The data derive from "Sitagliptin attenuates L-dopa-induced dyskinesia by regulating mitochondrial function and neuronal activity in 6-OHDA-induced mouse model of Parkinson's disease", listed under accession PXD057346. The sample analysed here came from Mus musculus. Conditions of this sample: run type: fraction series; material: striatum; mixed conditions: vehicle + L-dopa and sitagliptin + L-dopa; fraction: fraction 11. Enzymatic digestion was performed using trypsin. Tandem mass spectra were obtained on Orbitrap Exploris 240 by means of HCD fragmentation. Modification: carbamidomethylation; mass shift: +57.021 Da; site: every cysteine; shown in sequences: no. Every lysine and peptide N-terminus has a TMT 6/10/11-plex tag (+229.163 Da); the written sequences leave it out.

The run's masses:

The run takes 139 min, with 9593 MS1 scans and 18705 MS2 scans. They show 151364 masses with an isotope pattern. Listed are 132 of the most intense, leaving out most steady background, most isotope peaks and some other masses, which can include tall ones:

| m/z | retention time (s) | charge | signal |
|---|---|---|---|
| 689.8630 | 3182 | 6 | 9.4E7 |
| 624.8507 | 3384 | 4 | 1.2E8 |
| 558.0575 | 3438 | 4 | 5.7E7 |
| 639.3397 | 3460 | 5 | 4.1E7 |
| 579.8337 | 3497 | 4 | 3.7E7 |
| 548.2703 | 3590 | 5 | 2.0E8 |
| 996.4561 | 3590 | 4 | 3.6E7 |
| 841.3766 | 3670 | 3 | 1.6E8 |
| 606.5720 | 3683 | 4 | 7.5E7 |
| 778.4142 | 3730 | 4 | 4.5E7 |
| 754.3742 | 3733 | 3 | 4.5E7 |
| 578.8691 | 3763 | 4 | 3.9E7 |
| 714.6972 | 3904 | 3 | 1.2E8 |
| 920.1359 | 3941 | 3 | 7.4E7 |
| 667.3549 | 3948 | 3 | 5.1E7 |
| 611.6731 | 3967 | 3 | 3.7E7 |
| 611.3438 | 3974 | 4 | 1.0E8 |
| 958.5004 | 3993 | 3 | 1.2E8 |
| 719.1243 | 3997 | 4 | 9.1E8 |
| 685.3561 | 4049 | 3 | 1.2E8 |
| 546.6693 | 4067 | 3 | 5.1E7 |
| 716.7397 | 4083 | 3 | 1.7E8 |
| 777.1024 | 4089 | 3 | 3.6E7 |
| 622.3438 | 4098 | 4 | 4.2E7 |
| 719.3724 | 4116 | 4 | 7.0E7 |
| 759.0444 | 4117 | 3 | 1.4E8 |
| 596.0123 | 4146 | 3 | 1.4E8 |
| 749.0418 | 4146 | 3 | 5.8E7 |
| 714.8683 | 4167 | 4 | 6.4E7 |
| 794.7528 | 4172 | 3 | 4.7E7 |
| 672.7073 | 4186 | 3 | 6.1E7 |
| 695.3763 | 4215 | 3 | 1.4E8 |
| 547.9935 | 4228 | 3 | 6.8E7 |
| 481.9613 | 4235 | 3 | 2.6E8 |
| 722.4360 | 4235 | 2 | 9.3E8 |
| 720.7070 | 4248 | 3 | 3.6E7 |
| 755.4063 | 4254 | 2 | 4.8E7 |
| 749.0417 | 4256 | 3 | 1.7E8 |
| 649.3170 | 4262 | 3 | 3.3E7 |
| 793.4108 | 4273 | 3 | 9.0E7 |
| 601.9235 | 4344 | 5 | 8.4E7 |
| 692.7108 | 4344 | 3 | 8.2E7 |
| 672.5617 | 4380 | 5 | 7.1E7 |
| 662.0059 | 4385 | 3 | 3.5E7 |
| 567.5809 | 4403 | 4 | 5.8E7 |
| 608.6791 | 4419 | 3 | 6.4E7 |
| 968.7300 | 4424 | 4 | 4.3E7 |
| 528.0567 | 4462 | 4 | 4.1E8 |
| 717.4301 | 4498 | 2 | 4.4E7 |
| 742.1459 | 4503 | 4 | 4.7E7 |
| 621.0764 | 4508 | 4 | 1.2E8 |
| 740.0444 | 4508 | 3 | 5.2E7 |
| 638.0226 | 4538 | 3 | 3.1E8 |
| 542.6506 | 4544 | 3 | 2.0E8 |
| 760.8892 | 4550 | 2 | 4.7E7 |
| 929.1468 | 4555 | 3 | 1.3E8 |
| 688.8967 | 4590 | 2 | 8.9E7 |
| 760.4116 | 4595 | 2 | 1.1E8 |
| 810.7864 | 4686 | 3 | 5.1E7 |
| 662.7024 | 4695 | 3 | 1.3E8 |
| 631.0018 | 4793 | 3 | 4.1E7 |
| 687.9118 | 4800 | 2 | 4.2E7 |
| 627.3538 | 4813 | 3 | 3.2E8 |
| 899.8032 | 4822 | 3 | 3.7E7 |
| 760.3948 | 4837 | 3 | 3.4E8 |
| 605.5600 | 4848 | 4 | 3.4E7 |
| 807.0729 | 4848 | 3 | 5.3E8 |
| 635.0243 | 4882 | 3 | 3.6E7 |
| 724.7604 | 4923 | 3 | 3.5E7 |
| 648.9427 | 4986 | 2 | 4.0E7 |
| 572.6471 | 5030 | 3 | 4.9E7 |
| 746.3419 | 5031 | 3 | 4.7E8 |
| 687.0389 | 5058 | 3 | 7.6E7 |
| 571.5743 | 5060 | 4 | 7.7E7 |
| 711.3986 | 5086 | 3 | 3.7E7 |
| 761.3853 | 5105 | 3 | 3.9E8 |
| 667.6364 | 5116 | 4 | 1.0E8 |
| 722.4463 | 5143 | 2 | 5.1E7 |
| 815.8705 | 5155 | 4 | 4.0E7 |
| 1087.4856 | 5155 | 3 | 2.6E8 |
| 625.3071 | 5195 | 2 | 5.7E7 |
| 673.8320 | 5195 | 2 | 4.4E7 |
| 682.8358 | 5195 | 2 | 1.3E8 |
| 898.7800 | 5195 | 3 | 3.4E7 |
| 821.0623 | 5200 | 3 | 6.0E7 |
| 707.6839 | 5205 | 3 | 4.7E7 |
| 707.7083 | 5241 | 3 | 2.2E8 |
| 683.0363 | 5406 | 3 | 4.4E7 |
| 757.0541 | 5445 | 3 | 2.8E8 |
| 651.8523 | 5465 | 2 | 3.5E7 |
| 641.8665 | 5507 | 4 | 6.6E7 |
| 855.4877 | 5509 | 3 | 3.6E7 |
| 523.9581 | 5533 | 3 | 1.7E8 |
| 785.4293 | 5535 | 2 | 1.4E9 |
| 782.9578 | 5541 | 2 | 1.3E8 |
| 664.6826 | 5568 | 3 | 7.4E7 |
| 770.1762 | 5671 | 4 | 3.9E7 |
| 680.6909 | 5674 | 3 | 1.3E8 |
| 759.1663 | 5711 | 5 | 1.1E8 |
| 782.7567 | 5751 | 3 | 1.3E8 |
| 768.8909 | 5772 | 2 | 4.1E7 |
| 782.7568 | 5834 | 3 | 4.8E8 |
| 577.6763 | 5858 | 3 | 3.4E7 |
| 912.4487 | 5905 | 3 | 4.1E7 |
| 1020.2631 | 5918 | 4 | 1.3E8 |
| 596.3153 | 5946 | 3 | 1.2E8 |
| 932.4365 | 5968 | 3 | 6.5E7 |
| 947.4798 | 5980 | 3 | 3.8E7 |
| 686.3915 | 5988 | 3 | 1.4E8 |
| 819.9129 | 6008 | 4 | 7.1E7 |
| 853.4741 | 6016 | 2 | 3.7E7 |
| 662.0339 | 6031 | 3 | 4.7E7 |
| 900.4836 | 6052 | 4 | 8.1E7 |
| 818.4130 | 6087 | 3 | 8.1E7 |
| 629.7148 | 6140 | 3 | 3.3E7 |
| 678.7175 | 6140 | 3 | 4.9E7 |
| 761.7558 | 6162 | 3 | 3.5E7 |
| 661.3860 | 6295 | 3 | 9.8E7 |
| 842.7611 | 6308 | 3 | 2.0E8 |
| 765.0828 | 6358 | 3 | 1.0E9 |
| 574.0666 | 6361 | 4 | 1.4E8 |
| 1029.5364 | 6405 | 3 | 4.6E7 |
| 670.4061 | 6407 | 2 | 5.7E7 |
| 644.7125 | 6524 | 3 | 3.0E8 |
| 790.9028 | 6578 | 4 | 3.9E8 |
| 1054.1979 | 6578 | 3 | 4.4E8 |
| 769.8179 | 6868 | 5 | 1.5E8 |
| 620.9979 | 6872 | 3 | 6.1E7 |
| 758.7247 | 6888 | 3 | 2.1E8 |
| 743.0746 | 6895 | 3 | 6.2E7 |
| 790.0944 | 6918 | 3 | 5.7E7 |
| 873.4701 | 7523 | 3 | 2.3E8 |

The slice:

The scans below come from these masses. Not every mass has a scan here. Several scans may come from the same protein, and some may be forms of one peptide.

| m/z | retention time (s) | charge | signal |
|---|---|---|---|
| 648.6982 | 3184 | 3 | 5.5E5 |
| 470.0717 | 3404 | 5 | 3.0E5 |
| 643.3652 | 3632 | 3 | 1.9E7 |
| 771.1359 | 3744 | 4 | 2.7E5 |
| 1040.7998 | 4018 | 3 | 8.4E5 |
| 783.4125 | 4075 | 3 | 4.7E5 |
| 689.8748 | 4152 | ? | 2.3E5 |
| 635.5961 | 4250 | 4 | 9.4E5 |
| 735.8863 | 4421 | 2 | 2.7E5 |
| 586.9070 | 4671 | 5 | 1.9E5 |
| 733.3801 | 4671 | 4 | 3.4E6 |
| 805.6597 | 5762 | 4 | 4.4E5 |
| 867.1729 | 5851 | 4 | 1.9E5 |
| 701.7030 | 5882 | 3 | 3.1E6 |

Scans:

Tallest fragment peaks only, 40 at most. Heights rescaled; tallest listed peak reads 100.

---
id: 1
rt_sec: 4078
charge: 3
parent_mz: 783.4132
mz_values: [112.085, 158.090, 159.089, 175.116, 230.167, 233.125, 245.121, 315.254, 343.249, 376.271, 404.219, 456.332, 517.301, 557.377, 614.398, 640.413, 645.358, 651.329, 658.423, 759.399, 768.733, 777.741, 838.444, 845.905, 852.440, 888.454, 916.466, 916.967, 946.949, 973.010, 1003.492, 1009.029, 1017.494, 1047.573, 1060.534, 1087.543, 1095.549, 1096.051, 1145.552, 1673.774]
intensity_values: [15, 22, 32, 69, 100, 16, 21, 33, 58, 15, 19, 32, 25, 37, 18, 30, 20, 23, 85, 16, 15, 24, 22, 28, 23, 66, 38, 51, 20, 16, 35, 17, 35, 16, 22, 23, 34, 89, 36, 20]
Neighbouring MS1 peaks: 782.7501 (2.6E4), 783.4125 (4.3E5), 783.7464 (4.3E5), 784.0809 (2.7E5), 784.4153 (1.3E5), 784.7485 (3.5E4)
First choice: LLTTPYERQEGWQLAASR
How sure: very strong, 99%
From: Decapping and exoribonuclease protein (Dxo, O70348)
Peak labels: 112.085 = imm. R-NH3 | 158.090 = y1-NH3 | 159.089 = imm. W | 175.116 = y1 | 230.167 = whole tag | 245.121 = y2-NH3 | 315.254 = a1 | 343.249 = b1 | 404.219 = y4 | 456.332 = b2 | 517.301 = y5 | 557.377 = b3 | 640.413 = b4-H2O | 645.358 = y6 | 651.329 = y11^2 | 658.423 = b4 | 759.399 = b11^2 | 777.741 = precursor-NH3^3 | 845.905 = y14^2 | 852.440 = b12^2 | 888.454 = y8 | 916.466 = b13^2 | 916.967 = b13^2 13C | 946.949 = y16^2 | 973.010 = b14^2 | 1003.492 = y17^2 | 1017.494 = y9 | 1047.573 = b7 | 1145.552 = y10 | 1673.774 = y14-NH3

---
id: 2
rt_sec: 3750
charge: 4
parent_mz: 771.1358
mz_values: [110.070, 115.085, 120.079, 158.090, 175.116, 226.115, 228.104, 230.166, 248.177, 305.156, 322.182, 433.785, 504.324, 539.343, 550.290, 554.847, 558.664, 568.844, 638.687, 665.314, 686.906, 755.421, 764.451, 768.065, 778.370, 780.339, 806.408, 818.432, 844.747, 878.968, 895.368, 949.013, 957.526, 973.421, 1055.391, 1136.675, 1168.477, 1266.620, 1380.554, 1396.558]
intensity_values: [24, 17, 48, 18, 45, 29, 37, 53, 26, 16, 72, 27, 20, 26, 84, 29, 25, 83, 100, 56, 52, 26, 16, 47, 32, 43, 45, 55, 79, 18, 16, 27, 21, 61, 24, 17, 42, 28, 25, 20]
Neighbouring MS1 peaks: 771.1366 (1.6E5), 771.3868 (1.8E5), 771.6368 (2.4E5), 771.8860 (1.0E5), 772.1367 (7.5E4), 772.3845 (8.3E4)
First choice: VARPQILEPRPQSPDLCDDDVEFR
How sure: very strong, 98%
From: Septin-4 (Septin4, P28661)
Peak labels: 120.079 = imm. F | 158.090 = y1-NH3 | 175.116 = y1 | 226.115 = y3^2 | 230.166 = whole tag | 305.156 = y2-NH3 | 322.182 = y2 | 504.324 = b7^2 | 539.343 = b3-NH3 | 550.290 = y4 | 568.844 = b8^2 | 638.687 = b15^3 | 665.314 = y5 | 686.906 = b10-NH3^2 | 764.451 = b5-NH3 | 768.065 = b18^3 | 780.339 = y6 | 806.408 = b19^3 | 844.747 = b20^3 | 895.368 = y7 | 949.013 = b15-NH3^2 | 957.526 = b15^2 | 973.421 = y16^2 | 1055.391 = y8 | 1136.675 = b8 | 1168.477 = y9 | 1266.620 = b20^2 | 1380.554 = y11

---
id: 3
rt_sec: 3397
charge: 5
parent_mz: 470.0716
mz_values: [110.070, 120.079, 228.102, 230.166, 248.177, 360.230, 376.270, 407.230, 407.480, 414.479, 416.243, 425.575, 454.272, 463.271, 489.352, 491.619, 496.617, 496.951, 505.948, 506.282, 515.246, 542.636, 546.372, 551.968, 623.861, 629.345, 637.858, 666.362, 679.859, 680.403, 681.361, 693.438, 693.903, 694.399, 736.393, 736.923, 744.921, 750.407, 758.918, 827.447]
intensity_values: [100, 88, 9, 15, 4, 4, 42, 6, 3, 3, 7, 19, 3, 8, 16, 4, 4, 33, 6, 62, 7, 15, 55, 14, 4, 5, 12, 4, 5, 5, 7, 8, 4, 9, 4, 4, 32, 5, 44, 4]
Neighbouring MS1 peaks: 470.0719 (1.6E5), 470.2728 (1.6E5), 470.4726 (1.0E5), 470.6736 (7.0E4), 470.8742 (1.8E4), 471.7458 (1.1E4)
First choice: CKIREEIEHFGIK
How sure: very strong, 99%
From: Septin-4 (Septin4, P28661)
Peak labels: 110.070 = imm. H | 120.079 = imm. F | 230.166 = whole tag | 376.270 = y1 | 425.575 = b6^3 | 463.271 = b7^3 | 489.352 = y2 | 506.282 = b8^3 | 546.372 = y3 | 551.968 = b9^3 | 629.345 = b6-NH3^2 | 637.858 = b6^2 | 693.438 = y4 | 694.399 = b7^2 | 750.407 = b8-NH3^2 | 758.918 = b8^2 | 827.447 = b9^2

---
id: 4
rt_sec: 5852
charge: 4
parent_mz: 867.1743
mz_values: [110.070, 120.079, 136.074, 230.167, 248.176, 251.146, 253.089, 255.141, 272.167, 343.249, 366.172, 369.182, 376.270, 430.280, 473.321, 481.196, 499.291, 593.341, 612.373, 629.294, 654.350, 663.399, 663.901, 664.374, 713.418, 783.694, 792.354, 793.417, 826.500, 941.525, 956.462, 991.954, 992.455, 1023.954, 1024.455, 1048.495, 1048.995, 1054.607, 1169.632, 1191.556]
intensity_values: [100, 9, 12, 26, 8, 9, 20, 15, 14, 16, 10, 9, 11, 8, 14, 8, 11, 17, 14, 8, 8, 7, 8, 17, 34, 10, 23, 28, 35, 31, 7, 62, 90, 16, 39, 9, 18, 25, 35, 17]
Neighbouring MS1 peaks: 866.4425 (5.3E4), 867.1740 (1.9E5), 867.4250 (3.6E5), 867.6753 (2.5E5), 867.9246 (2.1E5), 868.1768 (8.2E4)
First choice: LSYAEM[Oxidation]AEDYPRYPDIHDLDLTLLNPR
How sure: very strong, 99%
From: H(+)/Cl(-) exchange transporter 6 (Clcn6, O35454)
Peak labels: 110.070 = imm. H | 136.074 = imm. Y | 230.167 = whole tag | 251.146 = int IH | 253.089 = int HD | 255.141 = y2-NH3 | 272.167 = y2 | 343.249 = b1 | 366.172 = int DIH | 369.182 = y3-NH3 | 430.280 = b2 | 481.196 = int DIHD | 499.291 = y4 | 593.341 = b3 | 612.373 = y5 | 629.294 = int PRYPD | 664.374 = b4 | 713.418 = y6 | 793.417 = b5 | 826.500 = y7 | 941.525 = y8 | 1023.954 = b15^2 | 1054.607 = y9 | 1169.632 = y10 | 1191.556 = b9-CH4SO

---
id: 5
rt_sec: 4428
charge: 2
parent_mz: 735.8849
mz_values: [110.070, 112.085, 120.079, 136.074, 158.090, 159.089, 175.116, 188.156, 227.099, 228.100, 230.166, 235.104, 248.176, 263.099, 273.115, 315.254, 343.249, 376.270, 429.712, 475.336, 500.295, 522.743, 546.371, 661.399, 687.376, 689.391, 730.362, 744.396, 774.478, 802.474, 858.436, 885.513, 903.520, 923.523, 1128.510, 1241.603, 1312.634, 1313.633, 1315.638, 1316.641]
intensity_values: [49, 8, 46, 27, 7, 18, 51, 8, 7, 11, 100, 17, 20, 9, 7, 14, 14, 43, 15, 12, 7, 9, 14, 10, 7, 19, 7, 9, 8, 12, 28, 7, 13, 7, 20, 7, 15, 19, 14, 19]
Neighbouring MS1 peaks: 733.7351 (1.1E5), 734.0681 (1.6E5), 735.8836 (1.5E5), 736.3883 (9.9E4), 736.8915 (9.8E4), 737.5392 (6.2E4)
First choice: LTSTGLTFMDR
How sure: very strong, 99%
From: Forkhead box protein G1 (Foxg1, Q60987)
Peak labels: 112.085 = imm. R-NH3 | 120.079 = imm. F | 158.090 = y1-NH3 | 175.116 = y1 | 230.166 = whole tag | 273.115 = y2-NH3 | 315.254 = a1 | 343.249 = b1 | 661.399 = a5 | 689.391 = b5 | 774.478 = a6 | 802.474 = b6 | 885.513 = b7-H2O | 903.520 = b7 | 1128.510 = y10

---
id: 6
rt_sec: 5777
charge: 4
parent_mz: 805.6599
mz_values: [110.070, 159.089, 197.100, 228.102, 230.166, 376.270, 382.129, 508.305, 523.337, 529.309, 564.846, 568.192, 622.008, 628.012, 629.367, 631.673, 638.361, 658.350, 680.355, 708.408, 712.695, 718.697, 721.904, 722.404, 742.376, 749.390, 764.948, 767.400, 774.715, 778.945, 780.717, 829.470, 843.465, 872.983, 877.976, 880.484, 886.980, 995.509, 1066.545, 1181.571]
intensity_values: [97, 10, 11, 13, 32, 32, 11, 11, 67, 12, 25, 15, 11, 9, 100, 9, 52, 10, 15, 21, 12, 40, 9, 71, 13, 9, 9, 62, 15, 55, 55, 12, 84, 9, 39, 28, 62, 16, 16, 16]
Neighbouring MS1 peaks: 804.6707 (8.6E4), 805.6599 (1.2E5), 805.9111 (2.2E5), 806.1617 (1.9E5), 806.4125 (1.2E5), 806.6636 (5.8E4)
First choice: AVEEKIEWLESHQ[Deamidated]DADIEDFK
How sure: weak, 60%
Other contenders: AVEEKIEWLESHQDADIEDFK at M+1 [weak, 40%]
The 1 Da shift has two readings: isotope or deamidation.
From: Endoplasmic reticulum chaperone BiP (Hspa5, P20029)
Peak labels, taking the likeliest candidate: 110.070 = imm. H | 159.089 = imm. W | 230.166 = whole tag | 376.270 = y1 | 382.129 = int HQ[Deamidated]D | 508.305 = b5^2 | 523.337 = y2 | 529.309 = b3 | 564.846 = b6^2 | 629.367 = b7^2 | 638.361 = y3 | 658.350 = b4 | 680.355 = b13^3 | 718.697 = b14^3 | 722.404 = b8^2 | 742.376 = b15^3 | 749.390 = y4-H2O | 767.400 = y4 | 778.945 = b9^2 | 780.717 = b16^3 | 843.465 = b10^2 | 877.976 = b11-H2O^2 | 880.484 = y5 | 886.980 = b11^2 | 995.509 = y6 | 1066.545 = y7 | 1181.571 = y8

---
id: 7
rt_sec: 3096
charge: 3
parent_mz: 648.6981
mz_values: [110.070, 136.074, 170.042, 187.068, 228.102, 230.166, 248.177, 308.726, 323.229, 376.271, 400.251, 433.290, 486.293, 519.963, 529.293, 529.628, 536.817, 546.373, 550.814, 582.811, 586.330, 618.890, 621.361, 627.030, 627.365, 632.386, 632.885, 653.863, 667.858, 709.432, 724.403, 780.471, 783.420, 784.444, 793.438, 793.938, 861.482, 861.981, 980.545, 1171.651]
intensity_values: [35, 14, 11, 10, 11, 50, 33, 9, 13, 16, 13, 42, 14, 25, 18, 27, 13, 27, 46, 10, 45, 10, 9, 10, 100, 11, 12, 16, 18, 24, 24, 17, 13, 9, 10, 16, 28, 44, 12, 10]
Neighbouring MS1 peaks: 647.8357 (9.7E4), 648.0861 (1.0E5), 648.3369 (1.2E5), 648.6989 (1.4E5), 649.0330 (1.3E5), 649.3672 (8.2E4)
First choice: M[Oxidation]KETAEAYLGK
How sure: very strong, 99%
From: Endoplasmic reticulum chaperone BiP (Hspa5, P20029)
Peak labels: 136.074 = imm. Y | 230.166 = whole tag | 376.271 = y1 | 433.290 = y2 | 546.373 = y3 | 582.811 = b6^2 | 627.365 = precursor-CH4SO^3 | 709.432 = y4 | 780.471 = y5 | 784.444 = y10^2 | 980.545 = y7 | 1171.651 = b7-CH4SO

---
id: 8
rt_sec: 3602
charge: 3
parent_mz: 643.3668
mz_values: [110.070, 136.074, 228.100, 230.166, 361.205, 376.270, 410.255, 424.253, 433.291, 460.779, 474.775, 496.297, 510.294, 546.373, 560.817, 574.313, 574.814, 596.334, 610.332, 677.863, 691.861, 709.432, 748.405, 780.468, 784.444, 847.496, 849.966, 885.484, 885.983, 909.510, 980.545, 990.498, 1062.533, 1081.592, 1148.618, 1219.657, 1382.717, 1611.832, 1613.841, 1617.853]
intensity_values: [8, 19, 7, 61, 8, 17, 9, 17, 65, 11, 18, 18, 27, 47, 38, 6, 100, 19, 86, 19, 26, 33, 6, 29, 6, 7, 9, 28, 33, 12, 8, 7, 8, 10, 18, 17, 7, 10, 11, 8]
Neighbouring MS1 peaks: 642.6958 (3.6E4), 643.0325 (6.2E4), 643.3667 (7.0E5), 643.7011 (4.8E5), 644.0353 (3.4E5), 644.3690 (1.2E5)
Against scan 7, the neutral mass is about 15.99 Da lighter. Recurring here: that scan's y1, y2, y3, y4, y5, y7 and y10^2. Shifted by that mass, divided by the ion's charge: scan 7's b6^2 to 574.814.
First choice: MKETAEAYLGK
How sure: very strong, 99%
From: Endoplasmic reticulum chaperone BiP (Hspa5, P20029)
Peak labels: 136.074 = imm. Y | 230.166 = whole tag | 361.205 = b1 | 376.270 = y1 | 424.253 = b3^2 | 433.291 = y2 | 474.775 = b4^2 | 510.294 = b5^2 | 546.373 = y3 | 574.814 = b6^2 | 610.332 = b7^2 | 691.861 = b8^2 | 709.432 = y4 | 748.405 = b9^2 | 780.468 = y5 | 784.444 = y10^2 | 847.496 = b3 | 909.510 = y6 | 980.545 = y7 | 1081.592 = y8 | 1148.618 = b6 | 1219.657 = b7 | 1382.717 = b8

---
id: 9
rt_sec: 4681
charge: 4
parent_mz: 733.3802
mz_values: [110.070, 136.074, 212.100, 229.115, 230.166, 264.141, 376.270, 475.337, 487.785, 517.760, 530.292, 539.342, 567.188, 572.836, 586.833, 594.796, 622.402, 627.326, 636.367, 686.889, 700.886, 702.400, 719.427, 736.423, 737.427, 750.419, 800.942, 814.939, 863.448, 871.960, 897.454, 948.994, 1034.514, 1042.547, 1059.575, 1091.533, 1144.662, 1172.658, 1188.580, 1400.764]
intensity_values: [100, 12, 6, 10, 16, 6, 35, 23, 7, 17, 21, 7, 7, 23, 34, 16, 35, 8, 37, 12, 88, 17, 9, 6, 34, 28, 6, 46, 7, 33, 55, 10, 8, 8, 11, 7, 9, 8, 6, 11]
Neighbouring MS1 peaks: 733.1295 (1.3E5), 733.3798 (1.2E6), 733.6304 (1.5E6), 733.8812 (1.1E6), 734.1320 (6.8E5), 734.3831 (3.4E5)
First choice: GRLYPWGIVEVENPGHCDFVK
How sure: very strong, 99%
From: Septin-4 (Septin4, P28661)
Peak labels: 110.070 = imm. H | 136.074 = imm. Y | 212.100 = int NP | 229.115 = int VE | 230.166 = whole tag | 376.270 = y1 | 475.337 = y2 | 517.760 = y6^2 | 530.292 = b7^2 | 539.342 = b3-NH3 | 567.188 = int PGHCD | 586.833 = b8^2 | 594.796 = y8^2 | 622.402 = y3 | 636.367 = b9^2 | 700.886 = b10^2 | 702.400 = b4-NH3 | 719.427 = b4 | 737.427 = y4 | 750.419 = b11^2 | 814.939 = b12^2 | 863.448 = b13-NH3^2 | 871.960 = b13^2 | 897.454 = y5 | 948.994 = b15^2 | 1034.514 = y6 | 1042.547 = b7-NH3 | 1059.575 = b7 | 1091.533 = y7 | 1144.662 = a8 | 1172.658 = b8 | 1188.580 = y8 | 1400.764 = b10

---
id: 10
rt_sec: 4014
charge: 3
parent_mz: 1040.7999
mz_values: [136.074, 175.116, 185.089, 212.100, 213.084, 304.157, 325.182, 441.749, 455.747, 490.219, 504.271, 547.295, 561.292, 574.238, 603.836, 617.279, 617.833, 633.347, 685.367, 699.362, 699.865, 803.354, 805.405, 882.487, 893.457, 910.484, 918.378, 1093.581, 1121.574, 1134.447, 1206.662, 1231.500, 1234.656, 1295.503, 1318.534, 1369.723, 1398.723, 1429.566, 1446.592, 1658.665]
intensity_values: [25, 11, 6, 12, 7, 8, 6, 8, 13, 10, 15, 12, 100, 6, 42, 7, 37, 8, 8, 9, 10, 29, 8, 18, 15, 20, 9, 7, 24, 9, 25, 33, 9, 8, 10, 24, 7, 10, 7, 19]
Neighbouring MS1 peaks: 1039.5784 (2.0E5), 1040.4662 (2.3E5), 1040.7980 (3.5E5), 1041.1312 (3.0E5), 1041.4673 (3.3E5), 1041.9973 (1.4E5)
First choice: RYTPYPNLYPDQSPSEDWTM[Oxidation]EER at M+1
How sure: strong, 85%
From: H(+)/Cl(-) exchange transporter 6 (Clcn6, O35454)
Peak labels: 136.074 = imm. Y | 175.116 = y1 | 185.089 = int SP | 212.100 = int PN | 213.084 = int PD | 304.157 = y2 | 325.182 = int PNL | 455.747 = b5^2 | 504.271 = b6^2 | 561.292 = b7^2 | 617.279 = y5-CH4SO | 617.833 = b8^2 | 633.347 = b3-NH3 | 699.362 = b9^2 | 699.865 = b9^2 13C | 803.354 = y6-CH4SO | 805.405 = b11^2 | 882.487 = a5 | 893.457 = b5-NH3 | 910.484 = b5 | 918.378 = y7-CH4SO | 1093.581 = a7 | 1121.574 = b7 | 1134.447 = y9-CH4SO | 1206.662 = a8 | 1231.500 = y10-CH4SO | 1234.656 = b8 | 1295.503 = y10 | 1318.534 = y11-CH4SO | 1446.592 = y12-CH4SO | 1658.665 = y14-CH4SO

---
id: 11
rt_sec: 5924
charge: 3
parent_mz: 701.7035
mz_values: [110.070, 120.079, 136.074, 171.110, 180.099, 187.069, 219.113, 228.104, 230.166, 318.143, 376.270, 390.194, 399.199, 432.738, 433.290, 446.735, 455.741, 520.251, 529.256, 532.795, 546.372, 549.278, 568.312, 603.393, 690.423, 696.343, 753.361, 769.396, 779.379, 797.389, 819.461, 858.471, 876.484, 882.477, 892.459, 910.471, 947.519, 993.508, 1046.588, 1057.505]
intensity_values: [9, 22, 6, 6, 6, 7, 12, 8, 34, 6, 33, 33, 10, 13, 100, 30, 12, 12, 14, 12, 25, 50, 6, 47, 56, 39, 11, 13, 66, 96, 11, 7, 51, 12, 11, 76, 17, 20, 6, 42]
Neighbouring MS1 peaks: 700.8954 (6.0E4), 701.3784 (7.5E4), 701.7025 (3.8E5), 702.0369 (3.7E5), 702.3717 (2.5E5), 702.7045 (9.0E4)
First choice: GFDFTLM[Oxidation]VAGESGLGK
How sure: very strong, 99%
From: Septin-4 (Septin4, P28661) (or a close relative)
Peak labels: 120.079 = imm. F | 171.110 = int VA | 187.069 = int GE | 230.166 = whole tag | 318.143 = int M[Oxidation]VA | 376.270 = y1 | 433.290 = y2 | 546.372 = y3 | 549.278 = b3 | 603.393 = y4 | 690.423 = y5 | 696.343 = b4 | 769.396 = y13-NH3^2 | 779.379 = b5-H2O | 797.389 = b5 | 819.461 = y6 | 858.471 = y7-H2O | 876.484 = y7 | 882.477 = a6 | 892.459 = b6-H2O | 910.471 = b6 | 947.519 = y8 | 993.508 = b7-CH4SO | 1046.588 = y9 | 1057.505 = b7

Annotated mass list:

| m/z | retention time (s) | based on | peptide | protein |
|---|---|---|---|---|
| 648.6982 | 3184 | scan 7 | M[Oxidation]KETAEAYLGK | Hspa5 |
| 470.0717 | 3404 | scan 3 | CKIREEIEHFGIK | Septin4 |
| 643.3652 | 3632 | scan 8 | MKETAEAYLGK | Hspa5 |
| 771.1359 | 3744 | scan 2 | VARPQILEPRPQSPDLCDDDVEFR | Septin4 |
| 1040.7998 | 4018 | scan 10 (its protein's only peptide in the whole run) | RYTPYPNLYPDQSPSEDWTM[Oxidation]EER at M+1 | Clcn6 (rests on one peptide) |
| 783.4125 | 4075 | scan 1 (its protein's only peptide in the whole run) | LLTTPYERQEGWQLAASR | Dxo (rests on one peptide) |
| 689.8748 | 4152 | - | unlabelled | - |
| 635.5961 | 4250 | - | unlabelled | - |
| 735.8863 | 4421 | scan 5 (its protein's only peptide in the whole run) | LTSTGLTFMDR | Foxg1 (rests on one peptide) |
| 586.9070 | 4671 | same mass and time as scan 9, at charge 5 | GRLYPWGIVEVENPGHCDFVK | Septin4 |
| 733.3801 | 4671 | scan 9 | GRLYPWGIVEVENPGHCDFVK | Septin4 |
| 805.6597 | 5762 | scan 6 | AVEEKIEWLESHQ[Deamidated]DADIEDFK (uncertain) | Hspa5 |
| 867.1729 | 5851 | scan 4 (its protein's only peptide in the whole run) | LSYAEM[Oxidation]AEDYPRYPDIHDLDLTLLNPR | Clcn6 (rests on one peptide) |
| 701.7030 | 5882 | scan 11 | GFDFTLM[Oxidation]VAGESGLGK | Septin4 (or a close relative) |

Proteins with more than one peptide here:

- Scans 2, 3, 9 and 11: 4 peptides of Septin-4 (Septin4, P28661). These scans cover residues 56-79, 142-157, 304-316 and 362-382 of its 478 residues. 1 of the peptides could also come from a close relative.
- Scans 4 and 10: 2 peptides of H(+)/Cl(-) exchange transporter 6 (Clcn6, O35454). These scans cover residues 714-736 and 773-799 of its 870 residues.
- Scans 6, 7 and 8: 2 peptides of Endoplasmic reticulum chaperone BiP (Hspa5, P20029). These scans cover residues 154-164 and 598-618 of its 655 residues.